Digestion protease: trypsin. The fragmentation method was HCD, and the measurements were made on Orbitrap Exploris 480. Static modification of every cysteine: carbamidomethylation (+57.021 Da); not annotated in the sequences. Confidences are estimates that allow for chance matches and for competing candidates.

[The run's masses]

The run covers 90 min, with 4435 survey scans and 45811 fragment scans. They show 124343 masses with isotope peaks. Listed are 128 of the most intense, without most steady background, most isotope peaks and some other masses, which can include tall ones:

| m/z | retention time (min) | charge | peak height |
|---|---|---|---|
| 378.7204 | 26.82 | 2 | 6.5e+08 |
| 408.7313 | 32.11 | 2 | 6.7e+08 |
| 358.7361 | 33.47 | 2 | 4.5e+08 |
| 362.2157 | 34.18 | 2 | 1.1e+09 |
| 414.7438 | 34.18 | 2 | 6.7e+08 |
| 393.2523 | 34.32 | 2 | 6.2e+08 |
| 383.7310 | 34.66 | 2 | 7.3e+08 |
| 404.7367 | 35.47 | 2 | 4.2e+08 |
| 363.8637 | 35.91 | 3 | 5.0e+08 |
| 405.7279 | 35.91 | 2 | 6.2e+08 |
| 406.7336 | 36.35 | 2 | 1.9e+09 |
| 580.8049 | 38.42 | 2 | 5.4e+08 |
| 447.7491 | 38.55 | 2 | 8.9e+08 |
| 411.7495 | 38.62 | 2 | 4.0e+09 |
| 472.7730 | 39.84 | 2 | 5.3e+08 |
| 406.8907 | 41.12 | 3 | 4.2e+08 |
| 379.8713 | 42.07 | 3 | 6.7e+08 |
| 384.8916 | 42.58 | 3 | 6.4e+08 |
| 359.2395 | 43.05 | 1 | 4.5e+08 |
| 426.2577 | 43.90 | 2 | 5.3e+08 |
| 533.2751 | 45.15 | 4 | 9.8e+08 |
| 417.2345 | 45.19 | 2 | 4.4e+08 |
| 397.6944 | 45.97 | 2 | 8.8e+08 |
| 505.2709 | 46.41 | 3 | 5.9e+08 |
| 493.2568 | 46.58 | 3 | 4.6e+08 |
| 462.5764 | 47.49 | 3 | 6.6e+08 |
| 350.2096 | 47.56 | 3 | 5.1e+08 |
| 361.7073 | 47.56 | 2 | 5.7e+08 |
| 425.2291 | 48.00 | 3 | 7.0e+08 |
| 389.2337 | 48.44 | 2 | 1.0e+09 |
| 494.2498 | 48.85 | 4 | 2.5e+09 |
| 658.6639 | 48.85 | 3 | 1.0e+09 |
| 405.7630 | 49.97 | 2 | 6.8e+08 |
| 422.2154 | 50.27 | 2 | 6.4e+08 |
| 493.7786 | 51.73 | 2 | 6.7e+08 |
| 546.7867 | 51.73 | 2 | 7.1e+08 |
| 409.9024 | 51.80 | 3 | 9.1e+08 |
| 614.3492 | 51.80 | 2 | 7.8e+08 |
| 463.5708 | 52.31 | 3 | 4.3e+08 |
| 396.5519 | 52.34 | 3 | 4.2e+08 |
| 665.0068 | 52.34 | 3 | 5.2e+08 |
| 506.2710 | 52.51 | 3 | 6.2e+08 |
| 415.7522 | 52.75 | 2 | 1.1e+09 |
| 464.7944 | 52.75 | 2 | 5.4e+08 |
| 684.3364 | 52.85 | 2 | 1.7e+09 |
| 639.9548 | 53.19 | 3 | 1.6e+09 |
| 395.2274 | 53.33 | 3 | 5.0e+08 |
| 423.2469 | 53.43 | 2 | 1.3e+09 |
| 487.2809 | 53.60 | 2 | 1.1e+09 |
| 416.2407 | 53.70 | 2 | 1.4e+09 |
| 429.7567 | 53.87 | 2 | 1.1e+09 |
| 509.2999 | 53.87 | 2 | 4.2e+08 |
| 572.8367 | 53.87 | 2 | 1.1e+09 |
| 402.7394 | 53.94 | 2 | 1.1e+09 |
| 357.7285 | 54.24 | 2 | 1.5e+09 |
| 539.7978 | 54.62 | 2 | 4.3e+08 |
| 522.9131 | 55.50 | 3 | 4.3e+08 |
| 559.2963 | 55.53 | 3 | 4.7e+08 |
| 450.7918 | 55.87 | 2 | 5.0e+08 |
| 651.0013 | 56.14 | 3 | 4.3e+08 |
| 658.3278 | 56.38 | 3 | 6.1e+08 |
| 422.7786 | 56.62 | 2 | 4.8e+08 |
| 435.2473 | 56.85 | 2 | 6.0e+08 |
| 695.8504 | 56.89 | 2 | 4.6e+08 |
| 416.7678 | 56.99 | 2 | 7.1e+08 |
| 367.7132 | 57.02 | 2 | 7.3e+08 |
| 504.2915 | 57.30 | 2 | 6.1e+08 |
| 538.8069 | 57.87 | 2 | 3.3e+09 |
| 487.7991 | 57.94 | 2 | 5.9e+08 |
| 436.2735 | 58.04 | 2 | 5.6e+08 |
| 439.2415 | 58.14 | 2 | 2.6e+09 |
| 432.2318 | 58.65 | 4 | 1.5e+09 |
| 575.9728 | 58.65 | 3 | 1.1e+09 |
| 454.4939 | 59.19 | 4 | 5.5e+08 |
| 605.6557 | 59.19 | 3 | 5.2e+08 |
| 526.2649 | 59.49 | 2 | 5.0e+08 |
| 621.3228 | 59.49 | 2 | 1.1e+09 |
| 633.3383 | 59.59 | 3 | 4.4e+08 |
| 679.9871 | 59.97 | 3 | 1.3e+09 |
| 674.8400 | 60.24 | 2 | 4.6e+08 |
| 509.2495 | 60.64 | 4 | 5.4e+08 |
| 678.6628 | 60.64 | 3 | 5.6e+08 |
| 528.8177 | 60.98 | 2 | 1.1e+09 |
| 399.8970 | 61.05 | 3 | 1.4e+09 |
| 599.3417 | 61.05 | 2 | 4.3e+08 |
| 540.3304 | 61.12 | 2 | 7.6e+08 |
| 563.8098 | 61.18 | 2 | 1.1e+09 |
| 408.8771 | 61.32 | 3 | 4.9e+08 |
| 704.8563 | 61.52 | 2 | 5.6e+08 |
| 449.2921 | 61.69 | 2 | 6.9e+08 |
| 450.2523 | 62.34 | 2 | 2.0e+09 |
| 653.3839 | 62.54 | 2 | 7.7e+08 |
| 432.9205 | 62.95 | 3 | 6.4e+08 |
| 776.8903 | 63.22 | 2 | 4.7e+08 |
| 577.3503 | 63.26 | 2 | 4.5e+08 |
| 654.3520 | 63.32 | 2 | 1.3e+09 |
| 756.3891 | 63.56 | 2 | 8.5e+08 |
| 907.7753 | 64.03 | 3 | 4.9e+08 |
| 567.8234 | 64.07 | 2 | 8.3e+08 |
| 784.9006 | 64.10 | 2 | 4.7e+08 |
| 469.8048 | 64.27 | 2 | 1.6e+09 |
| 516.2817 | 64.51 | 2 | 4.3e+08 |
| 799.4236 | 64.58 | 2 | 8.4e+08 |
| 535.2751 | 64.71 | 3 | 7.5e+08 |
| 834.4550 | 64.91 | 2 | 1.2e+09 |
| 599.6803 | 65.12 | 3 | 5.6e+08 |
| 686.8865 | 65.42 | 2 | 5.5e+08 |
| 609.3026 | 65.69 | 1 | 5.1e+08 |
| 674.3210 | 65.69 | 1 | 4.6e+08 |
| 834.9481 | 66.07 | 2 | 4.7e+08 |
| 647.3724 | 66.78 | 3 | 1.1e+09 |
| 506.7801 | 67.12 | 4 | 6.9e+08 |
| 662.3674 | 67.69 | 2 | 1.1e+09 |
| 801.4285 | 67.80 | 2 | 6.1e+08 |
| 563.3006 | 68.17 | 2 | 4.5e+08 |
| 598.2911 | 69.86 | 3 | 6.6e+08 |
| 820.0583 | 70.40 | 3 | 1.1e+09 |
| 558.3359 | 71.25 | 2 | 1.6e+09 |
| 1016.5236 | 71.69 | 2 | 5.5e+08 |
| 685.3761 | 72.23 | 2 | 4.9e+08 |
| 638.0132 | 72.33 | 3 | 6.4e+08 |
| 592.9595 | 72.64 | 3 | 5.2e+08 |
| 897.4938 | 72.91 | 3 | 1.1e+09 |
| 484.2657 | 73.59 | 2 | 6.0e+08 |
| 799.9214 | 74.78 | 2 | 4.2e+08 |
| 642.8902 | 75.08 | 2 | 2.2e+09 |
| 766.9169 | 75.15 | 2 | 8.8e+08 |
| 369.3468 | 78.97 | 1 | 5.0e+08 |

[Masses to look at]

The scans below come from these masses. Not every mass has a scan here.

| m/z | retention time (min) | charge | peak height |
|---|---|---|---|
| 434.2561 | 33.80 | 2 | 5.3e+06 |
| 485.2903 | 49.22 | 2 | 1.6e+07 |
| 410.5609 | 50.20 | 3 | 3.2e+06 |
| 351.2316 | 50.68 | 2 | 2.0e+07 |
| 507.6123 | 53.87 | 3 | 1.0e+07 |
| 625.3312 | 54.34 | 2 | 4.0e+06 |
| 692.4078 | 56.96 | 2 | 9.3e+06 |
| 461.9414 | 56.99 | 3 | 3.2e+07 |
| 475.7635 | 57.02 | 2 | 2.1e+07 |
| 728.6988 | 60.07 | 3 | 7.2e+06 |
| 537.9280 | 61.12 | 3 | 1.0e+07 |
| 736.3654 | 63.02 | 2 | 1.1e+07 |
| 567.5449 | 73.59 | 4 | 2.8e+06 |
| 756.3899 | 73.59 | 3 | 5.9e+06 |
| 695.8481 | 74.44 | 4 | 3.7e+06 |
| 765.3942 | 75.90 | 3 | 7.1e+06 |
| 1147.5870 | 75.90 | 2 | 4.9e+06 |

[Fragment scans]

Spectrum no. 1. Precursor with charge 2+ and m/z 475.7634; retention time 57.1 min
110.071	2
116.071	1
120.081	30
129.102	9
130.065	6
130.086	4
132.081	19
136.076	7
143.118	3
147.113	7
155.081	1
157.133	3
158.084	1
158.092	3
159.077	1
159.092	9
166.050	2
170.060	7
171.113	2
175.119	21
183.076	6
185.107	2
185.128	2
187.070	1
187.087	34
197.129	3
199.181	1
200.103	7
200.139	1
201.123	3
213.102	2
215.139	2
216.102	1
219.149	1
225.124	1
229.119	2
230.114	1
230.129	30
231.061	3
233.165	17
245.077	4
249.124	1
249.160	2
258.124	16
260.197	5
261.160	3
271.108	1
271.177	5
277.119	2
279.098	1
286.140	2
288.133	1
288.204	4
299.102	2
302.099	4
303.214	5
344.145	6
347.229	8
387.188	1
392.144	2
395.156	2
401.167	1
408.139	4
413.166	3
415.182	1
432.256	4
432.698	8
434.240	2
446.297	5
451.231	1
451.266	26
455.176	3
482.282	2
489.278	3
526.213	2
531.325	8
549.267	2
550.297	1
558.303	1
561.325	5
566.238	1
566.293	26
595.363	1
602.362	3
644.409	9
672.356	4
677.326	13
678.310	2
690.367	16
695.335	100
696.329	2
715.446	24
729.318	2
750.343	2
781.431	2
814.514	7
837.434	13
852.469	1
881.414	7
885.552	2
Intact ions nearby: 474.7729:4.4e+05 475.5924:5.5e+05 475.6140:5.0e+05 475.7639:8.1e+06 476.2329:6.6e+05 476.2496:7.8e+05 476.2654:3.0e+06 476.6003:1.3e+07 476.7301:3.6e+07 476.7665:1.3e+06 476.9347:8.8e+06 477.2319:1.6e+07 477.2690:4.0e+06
Potential peptides:
1. LFEDVSLK [99%]
Peaks accounted for: imm F (120.081); y1-H2O (129.102); y1-NH3 (130.086); y1 (147.113); y4-NH3++ (215.139); a2 (233.165); y2 (260.197); b2 (261.160); y3 (347.229); y4 (446.297); y5 (561.325); y6-H2O (672.356); y6 (690.367); y7 (837.434)
Apparently also in the isolation window: AQLDDAVALVEKR (3+, m/z 476.60): y1 (175.119); b2 (200.103); y2 (303.214); y3 (432.256); y4 (531.325); y5 (644.409); y6 (715.446); y7 (814.514); y8 (885.552)

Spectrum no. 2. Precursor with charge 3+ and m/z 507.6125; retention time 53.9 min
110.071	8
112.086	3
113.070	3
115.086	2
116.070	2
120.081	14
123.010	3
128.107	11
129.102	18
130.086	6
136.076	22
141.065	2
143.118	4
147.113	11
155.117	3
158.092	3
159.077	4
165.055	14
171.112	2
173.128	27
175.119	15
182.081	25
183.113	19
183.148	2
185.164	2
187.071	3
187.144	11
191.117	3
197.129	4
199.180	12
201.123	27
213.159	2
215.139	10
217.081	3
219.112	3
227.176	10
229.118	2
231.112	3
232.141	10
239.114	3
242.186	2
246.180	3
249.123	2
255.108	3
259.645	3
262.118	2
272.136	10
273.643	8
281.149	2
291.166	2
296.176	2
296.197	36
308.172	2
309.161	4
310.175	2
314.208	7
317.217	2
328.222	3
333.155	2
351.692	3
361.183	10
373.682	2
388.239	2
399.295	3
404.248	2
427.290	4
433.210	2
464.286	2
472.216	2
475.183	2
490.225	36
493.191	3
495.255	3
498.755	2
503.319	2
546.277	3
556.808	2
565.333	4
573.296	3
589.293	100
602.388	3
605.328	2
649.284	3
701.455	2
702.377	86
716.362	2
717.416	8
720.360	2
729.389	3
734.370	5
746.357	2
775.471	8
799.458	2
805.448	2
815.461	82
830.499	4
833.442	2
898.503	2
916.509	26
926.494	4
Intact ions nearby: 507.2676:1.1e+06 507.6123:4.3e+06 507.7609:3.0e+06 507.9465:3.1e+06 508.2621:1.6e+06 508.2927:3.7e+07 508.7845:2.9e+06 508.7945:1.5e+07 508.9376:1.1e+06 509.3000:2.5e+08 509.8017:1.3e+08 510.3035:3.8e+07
Potential peptides:
1. THGIHAEPLTFGLK [90%]
Peaks accounted for: imm H (110.071); imm F (120.081); y1-H2O (129.102); y1-NH3 (130.086); y1 (147.113); b2 (239.114); y2-H2O (242.186); b5++ (273.643); b6++ (309.161); y3 (317.217); b7++ (373.682); y7++ (388.239); y4 (464.286); b5 (546.277); y10++ (556.808); y5 (565.333); b7 (746.357); y7 (775.471)
Apparently also in the isolation window: VTLLVEEGR (2+, m/z 508.29): y1 (175.119); b2 (201.123); y2 (232.141); b3 (314.208); y3 (361.183); b4 (427.290); y4 (490.225); y5 (589.293); y6 (702.377); y7 (815.461); y8 (916.509)

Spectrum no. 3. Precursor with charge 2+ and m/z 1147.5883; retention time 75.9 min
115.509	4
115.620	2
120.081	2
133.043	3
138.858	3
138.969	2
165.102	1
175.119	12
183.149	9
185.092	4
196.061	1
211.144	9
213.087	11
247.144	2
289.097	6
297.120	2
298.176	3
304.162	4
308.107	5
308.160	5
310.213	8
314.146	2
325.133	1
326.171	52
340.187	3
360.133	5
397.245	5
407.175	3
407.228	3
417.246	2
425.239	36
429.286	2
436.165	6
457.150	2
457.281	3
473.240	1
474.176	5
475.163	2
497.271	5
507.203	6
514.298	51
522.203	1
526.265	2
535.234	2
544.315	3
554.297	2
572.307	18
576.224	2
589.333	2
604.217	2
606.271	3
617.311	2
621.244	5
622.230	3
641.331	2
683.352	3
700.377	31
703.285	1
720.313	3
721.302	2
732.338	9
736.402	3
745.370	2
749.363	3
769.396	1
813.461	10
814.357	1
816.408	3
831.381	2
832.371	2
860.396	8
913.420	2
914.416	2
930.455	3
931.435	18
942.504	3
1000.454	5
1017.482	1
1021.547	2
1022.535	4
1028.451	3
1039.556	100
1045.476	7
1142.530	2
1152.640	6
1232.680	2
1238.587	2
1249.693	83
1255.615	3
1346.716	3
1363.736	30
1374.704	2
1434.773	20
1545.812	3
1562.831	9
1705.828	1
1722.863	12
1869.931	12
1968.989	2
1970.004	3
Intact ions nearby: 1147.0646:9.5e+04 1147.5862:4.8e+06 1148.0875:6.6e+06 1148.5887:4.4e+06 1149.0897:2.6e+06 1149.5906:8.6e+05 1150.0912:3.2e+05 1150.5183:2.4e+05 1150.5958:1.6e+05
Potential peptides:
1. DPIVFCQANPIPEIWPIER [99%]
Peaks accounted for: imm F (120.081); imm C(cam) (133.043); y1 (175.119); internal-PI-CO (183.149); a2 (185.092); internal-PI (211.144); b2 (213.087); internal-VF (247.144); internal-CQ (289.097); a3 (298.176); y2 (304.162); internal-FC (308.107); b3-H2O (308.160); internal-PIV (310.213); internal-QAN (314.146); b3 (326.171); internal-IPE (340.187); internal-CQA (360.133); a4 (397.245); internal-VFC (407.175); b4-H2O (407.228); y3 (417.246); b4 (425.239); internal-FCQ (436.165); internal-PIVF (457.281); internal-CQAN (474.176); y4-NH3 (497.271); internal-FCQA (507.203); y4 (514.298); internal-PEIW (526.265); internal-VFCQ (535.234); a5 (544.315); b5-H2O (554.297); b5 (572.307); internal-PIVFC (617.311); y5-NH3 (683.352); y5 (700.377); b6 (732.338); internal-PIPEIW (736.402); internal-PIVFCQ (745.370); y6 (813.461); b7 (860.396); b8-H2O (913.420); b8-NH3 (914.416); b8 (931.435); y7 (942.504); a9 (1017.482); y8-H2O (1021.547); y8-NH3 (1022.535); b9-NH3 (1028.451); y8 (1039.556); b9 (1045.476); b10 (1142.530); y9 (1152.640); b11-NH3 (1238.587); y10 (1249.693); b11 (1255.615); y11-NH3 (1346.716); y11 (1363.736); y12 (1434.773); y13-NH3 (1545.812); y13 (1562.831); y14-NH3 (1705.828); y14 (1722.863); y15 (1869.931); y16 (1968.989); y16 isotope (1970.004)

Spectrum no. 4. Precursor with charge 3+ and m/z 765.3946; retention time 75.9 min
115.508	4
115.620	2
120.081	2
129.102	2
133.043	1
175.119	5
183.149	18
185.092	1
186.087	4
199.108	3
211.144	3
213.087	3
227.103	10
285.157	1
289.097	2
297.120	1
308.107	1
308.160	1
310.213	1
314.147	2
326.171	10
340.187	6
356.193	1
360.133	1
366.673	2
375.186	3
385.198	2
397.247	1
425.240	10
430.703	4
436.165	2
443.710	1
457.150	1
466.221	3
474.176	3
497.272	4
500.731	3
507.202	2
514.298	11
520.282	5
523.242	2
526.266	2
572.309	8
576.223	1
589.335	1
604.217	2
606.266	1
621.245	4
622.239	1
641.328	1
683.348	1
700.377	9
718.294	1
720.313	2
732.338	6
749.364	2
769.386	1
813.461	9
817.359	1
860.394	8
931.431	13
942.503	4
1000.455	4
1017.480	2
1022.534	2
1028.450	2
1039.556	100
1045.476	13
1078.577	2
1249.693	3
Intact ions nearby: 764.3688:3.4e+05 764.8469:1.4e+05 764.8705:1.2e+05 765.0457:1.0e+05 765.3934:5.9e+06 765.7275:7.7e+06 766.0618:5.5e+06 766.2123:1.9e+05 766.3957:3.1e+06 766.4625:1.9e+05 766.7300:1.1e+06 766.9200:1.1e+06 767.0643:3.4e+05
The same neutral mass as scan 3, at another charge and at about the same time. Shared peaks include scan 3's b9, y1, y4, y5, y6, y7, y8 and y10.
Potential peptides:
1. DPIVFCQANPIPEIWPIER [98%]
Peaks accounted for: imm F (120.081); imm C(cam) (133.043); y1 (175.119); internal-PI-CO (183.149); a2 (185.092); internal-AN (186.087); internal-PE-CO (199.108); internal-PI (211.144); b2 (213.087); internal-PE (227.103); internal-CQ (289.097); internal-FC (308.107); b3-H2O (308.160); internal-PIV (310.213); internal-QAN (314.147); b3 (326.171); internal-IPE (340.187); internal-CQA (360.133); a4 (397.247); b4 (425.240); internal-FCQ (436.165); internal-CQAN (474.176); y4-NH3 (497.272); internal-FCQA (507.202); y4 (514.298); y8++ (520.282); internal-PEIW (526.266); b5 (572.309); y5-NH3 (683.348); y5 (700.377); b6 (732.338); y6 (813.461); b7 (860.394); b8 (931.431); y7 (942.503); a9 (1017.480); y8-NH3 (1022.534); b9-NH3 (1028.450); y8 (1039.556); b9 (1045.476); y10 (1249.693)

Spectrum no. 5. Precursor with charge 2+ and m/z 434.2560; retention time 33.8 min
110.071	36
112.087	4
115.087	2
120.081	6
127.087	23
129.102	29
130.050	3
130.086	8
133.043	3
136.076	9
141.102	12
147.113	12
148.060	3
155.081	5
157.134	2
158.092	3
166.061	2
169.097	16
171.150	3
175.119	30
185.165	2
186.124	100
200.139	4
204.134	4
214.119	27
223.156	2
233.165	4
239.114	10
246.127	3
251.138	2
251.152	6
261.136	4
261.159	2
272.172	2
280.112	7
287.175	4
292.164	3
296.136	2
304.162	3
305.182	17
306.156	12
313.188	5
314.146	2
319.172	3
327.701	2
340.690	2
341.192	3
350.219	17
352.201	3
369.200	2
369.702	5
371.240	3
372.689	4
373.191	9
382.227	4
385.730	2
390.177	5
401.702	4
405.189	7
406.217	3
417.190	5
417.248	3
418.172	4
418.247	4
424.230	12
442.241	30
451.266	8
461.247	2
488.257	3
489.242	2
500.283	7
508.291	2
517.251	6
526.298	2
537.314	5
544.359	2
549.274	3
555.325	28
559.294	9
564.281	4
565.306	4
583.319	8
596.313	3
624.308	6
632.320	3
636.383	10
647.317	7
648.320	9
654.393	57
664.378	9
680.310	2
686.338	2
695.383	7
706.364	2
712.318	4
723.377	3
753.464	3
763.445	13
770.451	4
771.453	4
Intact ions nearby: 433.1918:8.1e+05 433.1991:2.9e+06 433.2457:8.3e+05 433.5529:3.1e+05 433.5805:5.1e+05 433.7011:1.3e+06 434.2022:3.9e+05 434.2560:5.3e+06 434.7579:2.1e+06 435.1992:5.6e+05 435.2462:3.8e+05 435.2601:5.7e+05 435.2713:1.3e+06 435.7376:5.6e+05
Potential peptides:
1. NVVIHTGK [99%]
Peaks accounted for: imm H (110.071); y1-H2O (129.102); y1-NH3 (130.086); y1 (147.113); a2 (186.124); y2 (204.134); b2 (214.119); internal-IH-CO (223.156); internal-HT (239.114); internal-IH (251.152); y3-H2O (287.175); internal-HTG (296.136); y3 (305.182); b3 (313.188); y6++ (327.701); internal-VIH (350.219); b7-H2O++ (352.201); y4-H2O (424.230); y4 (442.241); internal-VIHT (451.266); y5-H2O (537.314); y5 (555.325); y6-H2O (636.383); y6 (654.393); b6 (664.378); y7 (753.464)

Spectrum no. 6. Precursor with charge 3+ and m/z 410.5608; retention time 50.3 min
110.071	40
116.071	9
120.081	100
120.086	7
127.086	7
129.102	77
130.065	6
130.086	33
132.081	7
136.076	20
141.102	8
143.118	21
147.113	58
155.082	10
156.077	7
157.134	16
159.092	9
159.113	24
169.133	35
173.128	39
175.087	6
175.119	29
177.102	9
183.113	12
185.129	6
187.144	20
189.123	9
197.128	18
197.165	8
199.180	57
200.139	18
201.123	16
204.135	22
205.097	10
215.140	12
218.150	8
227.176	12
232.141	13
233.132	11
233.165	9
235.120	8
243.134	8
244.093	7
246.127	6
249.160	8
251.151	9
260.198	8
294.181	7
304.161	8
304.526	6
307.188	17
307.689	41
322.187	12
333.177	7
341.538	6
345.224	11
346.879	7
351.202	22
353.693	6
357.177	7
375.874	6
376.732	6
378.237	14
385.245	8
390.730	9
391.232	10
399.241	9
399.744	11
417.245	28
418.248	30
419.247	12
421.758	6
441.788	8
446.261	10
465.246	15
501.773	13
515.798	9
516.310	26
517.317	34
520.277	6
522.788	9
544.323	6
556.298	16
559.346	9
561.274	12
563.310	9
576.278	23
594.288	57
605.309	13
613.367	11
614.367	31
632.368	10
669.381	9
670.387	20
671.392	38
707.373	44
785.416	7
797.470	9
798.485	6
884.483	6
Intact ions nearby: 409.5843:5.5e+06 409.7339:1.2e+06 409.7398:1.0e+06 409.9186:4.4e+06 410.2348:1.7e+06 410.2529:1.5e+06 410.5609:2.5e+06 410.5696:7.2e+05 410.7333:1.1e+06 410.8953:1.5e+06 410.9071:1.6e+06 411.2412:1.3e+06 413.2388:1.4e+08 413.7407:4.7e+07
Potential peptides: no confident match

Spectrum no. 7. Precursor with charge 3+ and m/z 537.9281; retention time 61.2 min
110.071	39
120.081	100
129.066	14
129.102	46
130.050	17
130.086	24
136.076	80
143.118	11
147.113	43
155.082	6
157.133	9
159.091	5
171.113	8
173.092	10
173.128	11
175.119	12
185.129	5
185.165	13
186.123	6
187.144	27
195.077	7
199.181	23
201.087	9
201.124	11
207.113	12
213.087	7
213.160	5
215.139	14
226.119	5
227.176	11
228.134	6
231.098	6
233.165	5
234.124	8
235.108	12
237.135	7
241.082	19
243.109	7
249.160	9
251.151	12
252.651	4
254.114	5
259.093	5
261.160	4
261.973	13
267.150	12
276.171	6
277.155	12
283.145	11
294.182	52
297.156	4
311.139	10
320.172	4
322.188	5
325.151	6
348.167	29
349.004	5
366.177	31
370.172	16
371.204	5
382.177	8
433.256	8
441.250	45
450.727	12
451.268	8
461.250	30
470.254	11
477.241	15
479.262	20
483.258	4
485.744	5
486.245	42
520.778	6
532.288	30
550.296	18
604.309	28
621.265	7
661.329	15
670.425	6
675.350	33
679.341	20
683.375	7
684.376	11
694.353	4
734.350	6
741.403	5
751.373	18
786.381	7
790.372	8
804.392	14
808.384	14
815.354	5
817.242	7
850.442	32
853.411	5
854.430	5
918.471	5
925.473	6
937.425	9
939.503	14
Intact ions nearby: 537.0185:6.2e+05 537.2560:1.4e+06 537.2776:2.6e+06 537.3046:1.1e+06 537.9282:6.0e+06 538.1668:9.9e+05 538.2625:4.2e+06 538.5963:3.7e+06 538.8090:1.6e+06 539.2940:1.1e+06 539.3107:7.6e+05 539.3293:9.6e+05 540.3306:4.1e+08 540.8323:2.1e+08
Potential peptides:
1. EVHLAEEEAYFFK [99%]
Peaks accounted for: imm H (110.071); imm F (120.081); y1-H2O (129.102); y1-NH3 (130.086); imm Y (136.076); y1 (147.113); internal-LA-CO (157.133); internal-AE-CO (173.092); internal-LA (185.129); internal-AE (201.087); a2 (201.124); internal-AY-CO (207.113); internal-EE-CO (231.098); internal-AY (235.108); internal-VH (237.135); internal-EE-H2O (241.082); internal-HL (251.151); internal-EE (259.093); y2-H2O (276.171); y2-NH3 (277.155); internal-YF-CO (283.145); y2 (294.182); internal-YF (311.139); internal-HLA (322.188); b3-H2O (348.167); b3 (366.177); internal-AYF (382.177); y3 (441.250); a4 (451.268); b4-H2O (461.250); b4 (479.262); b5-H2O (532.288); b5 (550.296); y4 (604.309); b6-H2O (661.329); y5 (675.350); b6 (679.341); y6-H2O (786.381); b7-H2O (790.372); y6 (804.392); b7 (808.384); b8 (937.425)

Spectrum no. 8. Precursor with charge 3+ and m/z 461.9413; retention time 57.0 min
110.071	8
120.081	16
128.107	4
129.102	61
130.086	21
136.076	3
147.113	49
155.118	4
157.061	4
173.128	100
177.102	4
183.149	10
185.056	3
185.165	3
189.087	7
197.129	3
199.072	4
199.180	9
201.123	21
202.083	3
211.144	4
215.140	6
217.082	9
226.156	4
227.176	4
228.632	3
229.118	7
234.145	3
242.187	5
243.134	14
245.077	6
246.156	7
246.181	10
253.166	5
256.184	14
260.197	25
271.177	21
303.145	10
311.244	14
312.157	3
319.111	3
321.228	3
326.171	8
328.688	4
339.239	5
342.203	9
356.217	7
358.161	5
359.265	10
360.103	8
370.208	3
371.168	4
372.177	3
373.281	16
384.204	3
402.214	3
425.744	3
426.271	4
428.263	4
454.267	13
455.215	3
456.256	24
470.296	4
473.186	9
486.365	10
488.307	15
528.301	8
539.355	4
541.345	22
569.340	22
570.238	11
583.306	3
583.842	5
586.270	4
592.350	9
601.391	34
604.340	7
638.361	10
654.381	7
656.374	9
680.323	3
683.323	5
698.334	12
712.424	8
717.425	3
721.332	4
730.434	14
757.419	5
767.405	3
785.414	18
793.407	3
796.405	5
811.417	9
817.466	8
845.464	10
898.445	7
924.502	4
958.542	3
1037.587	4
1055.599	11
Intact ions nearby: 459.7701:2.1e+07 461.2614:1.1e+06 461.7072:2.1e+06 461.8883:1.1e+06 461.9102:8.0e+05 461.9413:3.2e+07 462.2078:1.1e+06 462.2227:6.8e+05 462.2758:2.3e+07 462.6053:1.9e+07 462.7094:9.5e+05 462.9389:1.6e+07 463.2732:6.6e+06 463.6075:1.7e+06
Potential peptides:
1. SIKPIDEDIIIK [99%]
Peaks accounted for: y1-H2O (129.102); y1-NH3 (130.086); y1 (147.113); a2 (173.128); b2 (201.123); y2-H2O (242.187); y2 (260.197); internal-PID (326.171); internal-IKP (339.239); internal-DII (342.203); internal-IDE (358.161); internal-DED (360.103); y3 (373.281); b4 (426.271); internal-KPID (454.267); internal-PIDE (455.215); internal-IDED (473.186); y4 (486.365); y9++ (528.301); b5 (539.355); internal-PIDED (570.238); y10-NH3++ (583.842); y10++ (592.350); y5 (601.391); b6 (654.381); internal-PIDEDI (683.323); y6-H2O (712.424); y6 (730.434); y7 (845.464); b8 (898.445); y8 (958.542); y9-H2O (1037.587); y9 (1055.599)

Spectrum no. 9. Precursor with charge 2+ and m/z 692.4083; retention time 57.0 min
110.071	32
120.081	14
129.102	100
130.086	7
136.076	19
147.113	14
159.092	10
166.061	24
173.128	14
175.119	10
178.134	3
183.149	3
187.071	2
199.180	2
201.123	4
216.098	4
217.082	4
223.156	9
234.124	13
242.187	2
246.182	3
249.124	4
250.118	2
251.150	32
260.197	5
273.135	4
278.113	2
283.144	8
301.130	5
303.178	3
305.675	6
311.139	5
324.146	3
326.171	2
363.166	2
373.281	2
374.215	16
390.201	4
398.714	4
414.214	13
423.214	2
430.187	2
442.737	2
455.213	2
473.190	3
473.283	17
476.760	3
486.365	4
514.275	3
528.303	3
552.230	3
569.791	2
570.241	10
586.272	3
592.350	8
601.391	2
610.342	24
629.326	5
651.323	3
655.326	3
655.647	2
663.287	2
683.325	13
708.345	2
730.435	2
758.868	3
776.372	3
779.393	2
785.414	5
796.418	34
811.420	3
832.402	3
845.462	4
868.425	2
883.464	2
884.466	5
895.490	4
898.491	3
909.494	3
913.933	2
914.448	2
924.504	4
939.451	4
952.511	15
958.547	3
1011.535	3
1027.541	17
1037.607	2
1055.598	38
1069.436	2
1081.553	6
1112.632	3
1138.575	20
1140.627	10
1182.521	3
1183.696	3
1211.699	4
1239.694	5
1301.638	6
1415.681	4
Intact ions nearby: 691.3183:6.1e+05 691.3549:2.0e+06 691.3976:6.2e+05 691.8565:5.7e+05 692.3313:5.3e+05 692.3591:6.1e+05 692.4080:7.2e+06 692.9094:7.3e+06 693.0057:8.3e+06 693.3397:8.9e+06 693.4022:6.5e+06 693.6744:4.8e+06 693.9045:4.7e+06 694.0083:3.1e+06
The same neutral mass as scan 8, at another charge and at about the same time. Shared peaks include that scan's y4, y5, y6, y7, y8, y9, y9++ and y10++.
Potential peptides:
1. SIKPIDEDIIIK [99%]
Peaks accounted for: y1-H2O (129.102); y1-NH3 (130.086); y1 (147.113); a2 (173.128); b2 (201.123); y2-H2O (242.187); y2 (260.197); y3 (373.281); y4 (486.365); y9++ (528.303); y10++ (592.350); y5 (601.391); y6 (730.435); y7 (845.462); y8 (958.547); b9 (1011.535); y9 (1055.598); y10 (1183.696)

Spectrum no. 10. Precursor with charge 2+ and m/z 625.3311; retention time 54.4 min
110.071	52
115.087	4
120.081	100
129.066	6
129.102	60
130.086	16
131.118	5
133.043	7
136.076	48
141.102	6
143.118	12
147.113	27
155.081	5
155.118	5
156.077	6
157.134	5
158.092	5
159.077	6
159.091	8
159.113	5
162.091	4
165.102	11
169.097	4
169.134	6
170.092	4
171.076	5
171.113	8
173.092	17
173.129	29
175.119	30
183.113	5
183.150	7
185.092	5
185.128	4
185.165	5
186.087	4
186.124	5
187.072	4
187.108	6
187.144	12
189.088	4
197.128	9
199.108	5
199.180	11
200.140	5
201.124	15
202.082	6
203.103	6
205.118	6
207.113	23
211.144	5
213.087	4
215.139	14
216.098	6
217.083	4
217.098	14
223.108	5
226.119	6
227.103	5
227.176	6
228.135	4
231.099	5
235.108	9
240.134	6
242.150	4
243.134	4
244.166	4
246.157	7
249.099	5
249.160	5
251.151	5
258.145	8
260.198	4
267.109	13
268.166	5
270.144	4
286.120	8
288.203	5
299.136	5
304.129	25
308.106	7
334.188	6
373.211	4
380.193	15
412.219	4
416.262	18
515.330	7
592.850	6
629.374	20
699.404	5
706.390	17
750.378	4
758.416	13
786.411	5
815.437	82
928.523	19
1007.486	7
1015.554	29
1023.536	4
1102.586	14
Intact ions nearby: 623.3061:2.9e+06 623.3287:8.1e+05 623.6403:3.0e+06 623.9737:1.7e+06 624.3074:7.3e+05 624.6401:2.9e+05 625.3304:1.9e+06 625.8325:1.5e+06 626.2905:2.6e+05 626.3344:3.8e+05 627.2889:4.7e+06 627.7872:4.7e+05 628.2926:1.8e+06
Potential peptides:
1. FSSLGENVGIAR [99%]
Peaks accounted for: imm F (120.081); y1-NH3 (158.092); y1 (175.119); a2 (207.113); b2-H2O (217.098); b2 (235.108); internal-SLG-H2O (240.134); internal-GIA (242.150); y2 (246.157); internal-SLG (258.145); b3-H2O (304.129); y4 (416.262); y5 (515.330); y6 (629.374); y7 (758.416); y8 (815.437); y9 (928.523); y10 (1015.554); y11 (1102.586)

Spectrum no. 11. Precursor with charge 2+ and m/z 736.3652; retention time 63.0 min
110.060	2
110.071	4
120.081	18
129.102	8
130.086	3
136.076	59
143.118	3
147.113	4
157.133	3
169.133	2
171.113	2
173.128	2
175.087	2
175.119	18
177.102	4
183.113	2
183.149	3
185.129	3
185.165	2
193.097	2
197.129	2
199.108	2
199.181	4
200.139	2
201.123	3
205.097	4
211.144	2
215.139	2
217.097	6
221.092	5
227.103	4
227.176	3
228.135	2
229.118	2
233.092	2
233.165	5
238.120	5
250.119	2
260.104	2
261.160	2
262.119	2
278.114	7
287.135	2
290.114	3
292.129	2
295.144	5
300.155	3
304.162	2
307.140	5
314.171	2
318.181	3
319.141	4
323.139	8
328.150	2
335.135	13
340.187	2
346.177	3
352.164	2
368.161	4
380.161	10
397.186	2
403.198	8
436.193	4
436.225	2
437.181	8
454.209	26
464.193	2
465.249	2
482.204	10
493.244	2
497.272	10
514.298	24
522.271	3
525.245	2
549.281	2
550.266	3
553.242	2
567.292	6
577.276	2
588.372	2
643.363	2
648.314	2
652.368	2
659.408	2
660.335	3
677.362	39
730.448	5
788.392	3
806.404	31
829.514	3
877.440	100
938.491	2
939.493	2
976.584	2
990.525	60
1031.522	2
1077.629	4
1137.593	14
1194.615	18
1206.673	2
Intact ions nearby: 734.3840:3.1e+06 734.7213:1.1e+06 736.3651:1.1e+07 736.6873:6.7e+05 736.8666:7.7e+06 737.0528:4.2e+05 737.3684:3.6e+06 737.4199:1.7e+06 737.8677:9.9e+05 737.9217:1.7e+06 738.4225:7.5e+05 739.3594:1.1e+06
Potential peptides:
1. GGYGFIAEYPIER [99%]
Peaks accounted for: imm F (120.081); imm Y (136.076); internal-IA-CO (157.133); y1 (175.119); internal-GF-CO (177.102); internal-PI-CO (183.149); internal-IA (185.129); internal-GY-CO (193.097); internal-GF (205.097); internal-PI (211.144); internal-GY (221.092); internal-FI-CO (233.165); a3 (250.119); b3-H2O (260.104); internal-FI (261.160); b3 (278.114); y2-NH3 (287.135); y2 (304.162); a4 (307.140); internal-IAE (314.171); internal-GFI (318.181); b4 (335.135); internal-PIE (340.187); internal-YGF (368.161); a5 (454.209); b5-H2O (464.193); b5 (482.204); y4-NH3 (497.272); y4 (514.298); b6-H2O (577.276); b7-H2O (648.314); y5-NH3 (660.335); y5 (677.362); y6-H2O (788.392); y6 (806.404); y7 (877.440); y8 (990.525); y9 (1137.593); y10 (1194.615)

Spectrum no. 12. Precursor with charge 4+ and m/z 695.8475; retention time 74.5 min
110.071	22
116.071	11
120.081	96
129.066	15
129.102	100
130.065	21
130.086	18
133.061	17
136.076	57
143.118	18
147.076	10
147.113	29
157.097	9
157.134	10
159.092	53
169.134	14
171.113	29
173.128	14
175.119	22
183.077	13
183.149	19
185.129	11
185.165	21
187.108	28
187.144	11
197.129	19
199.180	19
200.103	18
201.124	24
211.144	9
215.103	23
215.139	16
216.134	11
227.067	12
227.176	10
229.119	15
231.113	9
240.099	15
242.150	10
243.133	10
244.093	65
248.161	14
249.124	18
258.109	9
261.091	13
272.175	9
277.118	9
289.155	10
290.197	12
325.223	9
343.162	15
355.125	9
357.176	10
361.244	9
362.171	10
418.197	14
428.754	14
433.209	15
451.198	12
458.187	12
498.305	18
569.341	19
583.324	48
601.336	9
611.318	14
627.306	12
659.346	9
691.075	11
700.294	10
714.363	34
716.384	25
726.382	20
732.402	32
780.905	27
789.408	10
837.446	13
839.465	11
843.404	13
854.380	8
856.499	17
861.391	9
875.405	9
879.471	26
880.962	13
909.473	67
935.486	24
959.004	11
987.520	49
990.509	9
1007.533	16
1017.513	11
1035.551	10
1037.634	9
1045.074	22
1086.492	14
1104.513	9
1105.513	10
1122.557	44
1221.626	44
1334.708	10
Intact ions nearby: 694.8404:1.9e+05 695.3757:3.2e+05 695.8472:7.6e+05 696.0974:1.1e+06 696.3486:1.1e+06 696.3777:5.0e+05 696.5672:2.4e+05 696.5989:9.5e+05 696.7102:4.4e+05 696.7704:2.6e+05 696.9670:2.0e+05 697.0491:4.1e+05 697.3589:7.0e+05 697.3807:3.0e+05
Potential peptides:
1. EFKPVMEQDVDQIVDQFYAHITK [99%]
Peaks accounted for: imm H (110.071); y2-NH3++ (116.071); imm F (120.081); y1-H2O (129.102); y1-NH3 (130.086); imm Y (136.076); y1 (147.113); y2 (248.161); a2 (249.124); b2 (277.118); internal-KPV (325.223); internal-QDV (343.162); internal-DQI (357.176); y3 (361.244); internal-QDVD (458.187); y4 (498.305); y5 (569.341); b5-H2O (583.324); b5 (601.336); y10++ (611.318); y11-NH3++ (659.346); internal-PVMEQD (700.294); b6-H2O (714.363); y6 (732.402); y13++ (789.408); b7-H2O (843.404); y7 (879.471); y8-NH3 (990.509); y8 (1007.533); b9-H2O (1086.492); b9 (1104.513); b9 isotope (1105.513); y9 (1122.557); y10 (1221.626); y11 (1334.708)

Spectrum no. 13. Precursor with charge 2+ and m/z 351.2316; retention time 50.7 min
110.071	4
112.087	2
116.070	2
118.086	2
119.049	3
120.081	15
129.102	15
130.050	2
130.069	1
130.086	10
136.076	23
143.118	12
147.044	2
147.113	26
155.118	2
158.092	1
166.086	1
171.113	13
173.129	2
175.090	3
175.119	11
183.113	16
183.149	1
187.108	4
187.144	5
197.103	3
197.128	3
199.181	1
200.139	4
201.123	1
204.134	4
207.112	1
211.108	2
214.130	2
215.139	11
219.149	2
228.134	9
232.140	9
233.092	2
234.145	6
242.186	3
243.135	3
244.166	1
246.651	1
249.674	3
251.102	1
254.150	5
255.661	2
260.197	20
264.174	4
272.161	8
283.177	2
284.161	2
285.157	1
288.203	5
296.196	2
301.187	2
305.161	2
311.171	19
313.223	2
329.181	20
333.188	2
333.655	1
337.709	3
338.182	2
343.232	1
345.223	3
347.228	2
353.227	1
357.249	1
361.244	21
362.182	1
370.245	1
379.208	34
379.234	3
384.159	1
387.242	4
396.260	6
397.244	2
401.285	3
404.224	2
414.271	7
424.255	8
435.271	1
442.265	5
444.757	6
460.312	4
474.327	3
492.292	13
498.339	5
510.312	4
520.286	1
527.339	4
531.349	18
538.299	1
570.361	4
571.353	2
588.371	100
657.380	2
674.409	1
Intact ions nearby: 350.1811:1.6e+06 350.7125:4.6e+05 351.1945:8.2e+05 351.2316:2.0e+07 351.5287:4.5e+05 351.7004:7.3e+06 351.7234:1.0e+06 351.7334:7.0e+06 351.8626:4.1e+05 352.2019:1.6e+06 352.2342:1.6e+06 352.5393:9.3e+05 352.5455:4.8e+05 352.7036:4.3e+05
Potential peptides:
1. LGGITLK [90%]
Peaks accounted for: y1-H2O (129.102); y1-NH3 (130.086); a2 (143.118); y1 (147.113); b2 (171.113); internal-IT-CO (187.144); internal-IT-H2O (197.128); a3 (200.139); internal-IT (215.139); b3 (228.134); y2-H2O (242.186); internal-GIT-H2O (254.150); y2 (260.197); internal-GIT (272.161); internal-GGIT (329.181); y3-H2O (343.232); y3 (361.244); a5 (414.271); b5-H2O (424.255); b5 (442.265); y4 (474.327); y5 (531.349); y6-H2O (570.361); y6 (588.371)

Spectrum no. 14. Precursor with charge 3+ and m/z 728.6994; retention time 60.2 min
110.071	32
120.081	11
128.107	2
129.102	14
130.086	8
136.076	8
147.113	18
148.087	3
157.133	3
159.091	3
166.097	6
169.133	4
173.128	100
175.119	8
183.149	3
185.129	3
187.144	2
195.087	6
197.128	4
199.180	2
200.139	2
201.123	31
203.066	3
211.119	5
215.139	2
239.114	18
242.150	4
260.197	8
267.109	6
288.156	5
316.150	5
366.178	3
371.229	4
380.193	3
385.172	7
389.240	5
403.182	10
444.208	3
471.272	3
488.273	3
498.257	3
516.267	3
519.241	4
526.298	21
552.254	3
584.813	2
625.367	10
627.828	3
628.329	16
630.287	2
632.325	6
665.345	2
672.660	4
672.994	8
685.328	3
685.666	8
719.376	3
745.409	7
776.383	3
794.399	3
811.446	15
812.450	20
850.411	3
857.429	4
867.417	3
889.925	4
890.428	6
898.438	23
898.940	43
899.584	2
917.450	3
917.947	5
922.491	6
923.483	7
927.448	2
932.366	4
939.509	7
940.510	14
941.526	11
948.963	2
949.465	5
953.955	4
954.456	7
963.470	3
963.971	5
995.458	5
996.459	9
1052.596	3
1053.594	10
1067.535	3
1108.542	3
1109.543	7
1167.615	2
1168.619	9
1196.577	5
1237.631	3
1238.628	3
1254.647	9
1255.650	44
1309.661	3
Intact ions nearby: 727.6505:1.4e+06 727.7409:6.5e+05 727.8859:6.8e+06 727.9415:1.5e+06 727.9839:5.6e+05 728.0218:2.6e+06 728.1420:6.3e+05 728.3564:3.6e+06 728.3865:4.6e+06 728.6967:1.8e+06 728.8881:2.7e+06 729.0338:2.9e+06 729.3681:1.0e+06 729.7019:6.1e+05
Potential peptides:
1. GFDTGHSETPITPVIIGDEAK [75%]
Peaks accounted for: imm H (110.071); imm F (120.081); y1-H2O (129.102); y1-NH3 (130.086); y1 (147.113); y2-H2O (200.139); y2-NH3 (201.123); y4-H2O (444.208); y9++ (471.272); y5 (519.241); y6 (632.325); y7 (745.409); b9 (932.366); y9 (941.526)

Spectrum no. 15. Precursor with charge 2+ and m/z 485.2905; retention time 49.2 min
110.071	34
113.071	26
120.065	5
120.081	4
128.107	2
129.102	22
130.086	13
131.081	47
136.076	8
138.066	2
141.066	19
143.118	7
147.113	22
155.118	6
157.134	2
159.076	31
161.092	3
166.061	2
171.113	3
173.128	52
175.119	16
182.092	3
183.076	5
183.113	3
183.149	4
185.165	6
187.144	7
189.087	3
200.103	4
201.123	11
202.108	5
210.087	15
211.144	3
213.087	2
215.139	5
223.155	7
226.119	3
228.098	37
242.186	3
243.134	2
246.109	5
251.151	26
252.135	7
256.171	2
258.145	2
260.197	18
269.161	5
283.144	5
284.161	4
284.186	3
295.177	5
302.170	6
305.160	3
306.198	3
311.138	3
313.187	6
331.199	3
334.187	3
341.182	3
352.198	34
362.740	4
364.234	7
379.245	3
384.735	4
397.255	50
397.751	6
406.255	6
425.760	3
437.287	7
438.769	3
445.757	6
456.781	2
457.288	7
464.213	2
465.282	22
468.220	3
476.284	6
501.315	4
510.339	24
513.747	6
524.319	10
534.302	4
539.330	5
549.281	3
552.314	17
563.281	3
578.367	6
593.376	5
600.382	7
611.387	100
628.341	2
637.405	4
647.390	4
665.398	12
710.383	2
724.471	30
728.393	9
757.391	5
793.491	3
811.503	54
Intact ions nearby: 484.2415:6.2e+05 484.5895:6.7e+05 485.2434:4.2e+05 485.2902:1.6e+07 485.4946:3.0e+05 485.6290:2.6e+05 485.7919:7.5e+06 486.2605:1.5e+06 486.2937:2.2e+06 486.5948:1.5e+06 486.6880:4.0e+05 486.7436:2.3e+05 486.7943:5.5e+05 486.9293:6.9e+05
Potential peptides:
1. GTSITLHLK [99%]
Peaks accounted for: imm H (110.071); y1-H2O (129.102); y1-NH3 (130.086); a2 (131.081); b2-H2O (141.066); y1 (147.113); b2 (159.076); internal-TS-CO (161.092); internal-SI-CO (173.128); internal-SI-H2O (183.113); internal-IT-CO (187.144); internal-TS (189.087); internal-SI (201.123); internal-IT (215.139); internal-LH-CO (223.155); b3-H2O (228.098); y2-H2O (242.186); b3 (246.109); internal-LH (251.151); y2 (260.197); internal-TSI-H2O (284.161); internal-TSI (302.170); y5++ (306.198); internal-TLH-H2O (334.187); b4-H2O (341.182); internal-TLH (352.198); y6++ (362.740); internal-LHL (364.234); y3-H2O (379.245); y3 (397.255); y7++ (406.255); y8++ (456.781); internal-ITLH (465.282); p-H2O++ (476.284); y4 (510.339); y5-H2O (593.376); y5 (611.387); b7 (710.383); y6 (724.471); y7-H2O (793.491); y7 (811.503)

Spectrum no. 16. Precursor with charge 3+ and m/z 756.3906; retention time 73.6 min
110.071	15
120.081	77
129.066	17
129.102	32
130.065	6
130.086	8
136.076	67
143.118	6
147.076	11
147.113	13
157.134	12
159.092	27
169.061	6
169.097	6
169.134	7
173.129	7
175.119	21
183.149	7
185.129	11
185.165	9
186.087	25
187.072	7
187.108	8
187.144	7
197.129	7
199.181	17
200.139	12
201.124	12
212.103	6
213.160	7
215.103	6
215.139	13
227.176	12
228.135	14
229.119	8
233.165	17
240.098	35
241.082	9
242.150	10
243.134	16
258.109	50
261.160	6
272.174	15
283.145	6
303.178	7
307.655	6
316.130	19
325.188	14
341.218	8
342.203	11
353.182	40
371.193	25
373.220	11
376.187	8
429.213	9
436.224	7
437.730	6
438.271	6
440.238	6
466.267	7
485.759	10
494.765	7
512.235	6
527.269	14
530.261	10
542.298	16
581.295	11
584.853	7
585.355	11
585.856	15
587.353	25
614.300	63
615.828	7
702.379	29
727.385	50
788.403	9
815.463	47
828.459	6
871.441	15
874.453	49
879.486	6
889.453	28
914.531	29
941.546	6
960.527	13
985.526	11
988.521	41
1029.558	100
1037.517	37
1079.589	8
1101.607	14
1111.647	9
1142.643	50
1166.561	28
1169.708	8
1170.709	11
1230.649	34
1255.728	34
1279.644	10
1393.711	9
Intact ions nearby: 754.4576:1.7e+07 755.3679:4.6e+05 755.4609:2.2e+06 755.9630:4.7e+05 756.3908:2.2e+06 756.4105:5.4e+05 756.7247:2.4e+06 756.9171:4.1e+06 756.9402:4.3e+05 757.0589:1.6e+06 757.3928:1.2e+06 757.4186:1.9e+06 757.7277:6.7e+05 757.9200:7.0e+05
Potential peptides:
1. ANFREGLTVLEYFISSHGAR [99%]
Peaks accounted for: imm H (110.071); imm F (120.081); internal-GA (129.066); imm Y (136.076); b2-NH3 (169.061); internal-TV-CO (173.129); y1 (175.119); internal-VL-CO (185.165); b2 (186.087); internal-EG (187.072); internal-LT-CO (187.144); internal-LT-H2O (197.129); internal-TV (201.124); internal-VL (213.160); internal-LT (215.139); internal-FI-CO (233.165); internal-LE (243.134); internal-FI (261.160); y3 (303.178); y6++ (307.655); b3-NH3 (316.130); internal-VLE (342.203); y8-NH3++ (429.213); b8-H2O++ (436.224); y8++ (437.730); y4 (440.238); b9-H2O++ (485.759); b9++ (494.765); y5 (527.269); b10-H2O++ (542.298); y6 (614.300); b11++ (615.828); y7 (727.385); b7 (788.403); b8-H2O (871.441); y8 (874.453); b8 (889.453); a9 (960.527); b9 (988.521); y9 (1037.517); b10 (1101.607); y10 (1166.561); b11 (1230.649); y11 (1279.644); b12 (1393.711)
Apparently also in the isolation window: EQLIDVLDTLTPR (2+, m/z 756.92): b2 (258.109); y2 (272.174); b3 (371.193); y3 (373.220); y5 (587.353); y6 (702.379); y7 (815.463); y8 (914.531); y9 (1029.558); y10 (1142.643); y11 (1255.728)

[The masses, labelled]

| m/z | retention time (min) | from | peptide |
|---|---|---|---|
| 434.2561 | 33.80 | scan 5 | NVVIHTGK |
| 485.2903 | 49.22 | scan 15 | GTSITLHLK |
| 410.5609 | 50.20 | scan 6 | unassigned |
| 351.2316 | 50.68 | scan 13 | LGGITLK |
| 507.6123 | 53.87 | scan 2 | THGIHAEPLTFGLK |
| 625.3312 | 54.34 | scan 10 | FSSLGENVGIAR |
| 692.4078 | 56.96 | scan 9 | SIKPIDEDIIIK |
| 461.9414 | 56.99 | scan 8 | SIKPIDEDIIIK |
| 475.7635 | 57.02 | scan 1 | LFEDVSLK |
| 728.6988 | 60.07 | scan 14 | GFDTGHSETPITPVIIGDEAK (uncertain) |
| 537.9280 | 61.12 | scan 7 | EVHLAEEEAYFFK |
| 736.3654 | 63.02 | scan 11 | GGYGFIAEYPIER |
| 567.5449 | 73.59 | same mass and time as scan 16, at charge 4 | ANFREGLTVLEYFISSHGAR |
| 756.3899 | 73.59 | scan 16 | ANFREGLTVLEYFISSHGAR |
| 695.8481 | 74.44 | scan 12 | EFKPVMEQDVDQIVDQFYAHITK |
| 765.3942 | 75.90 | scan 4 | DPIVFCQANPIPEIWPIER |
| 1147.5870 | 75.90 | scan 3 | DPIVFCQANPIPEIWPIER |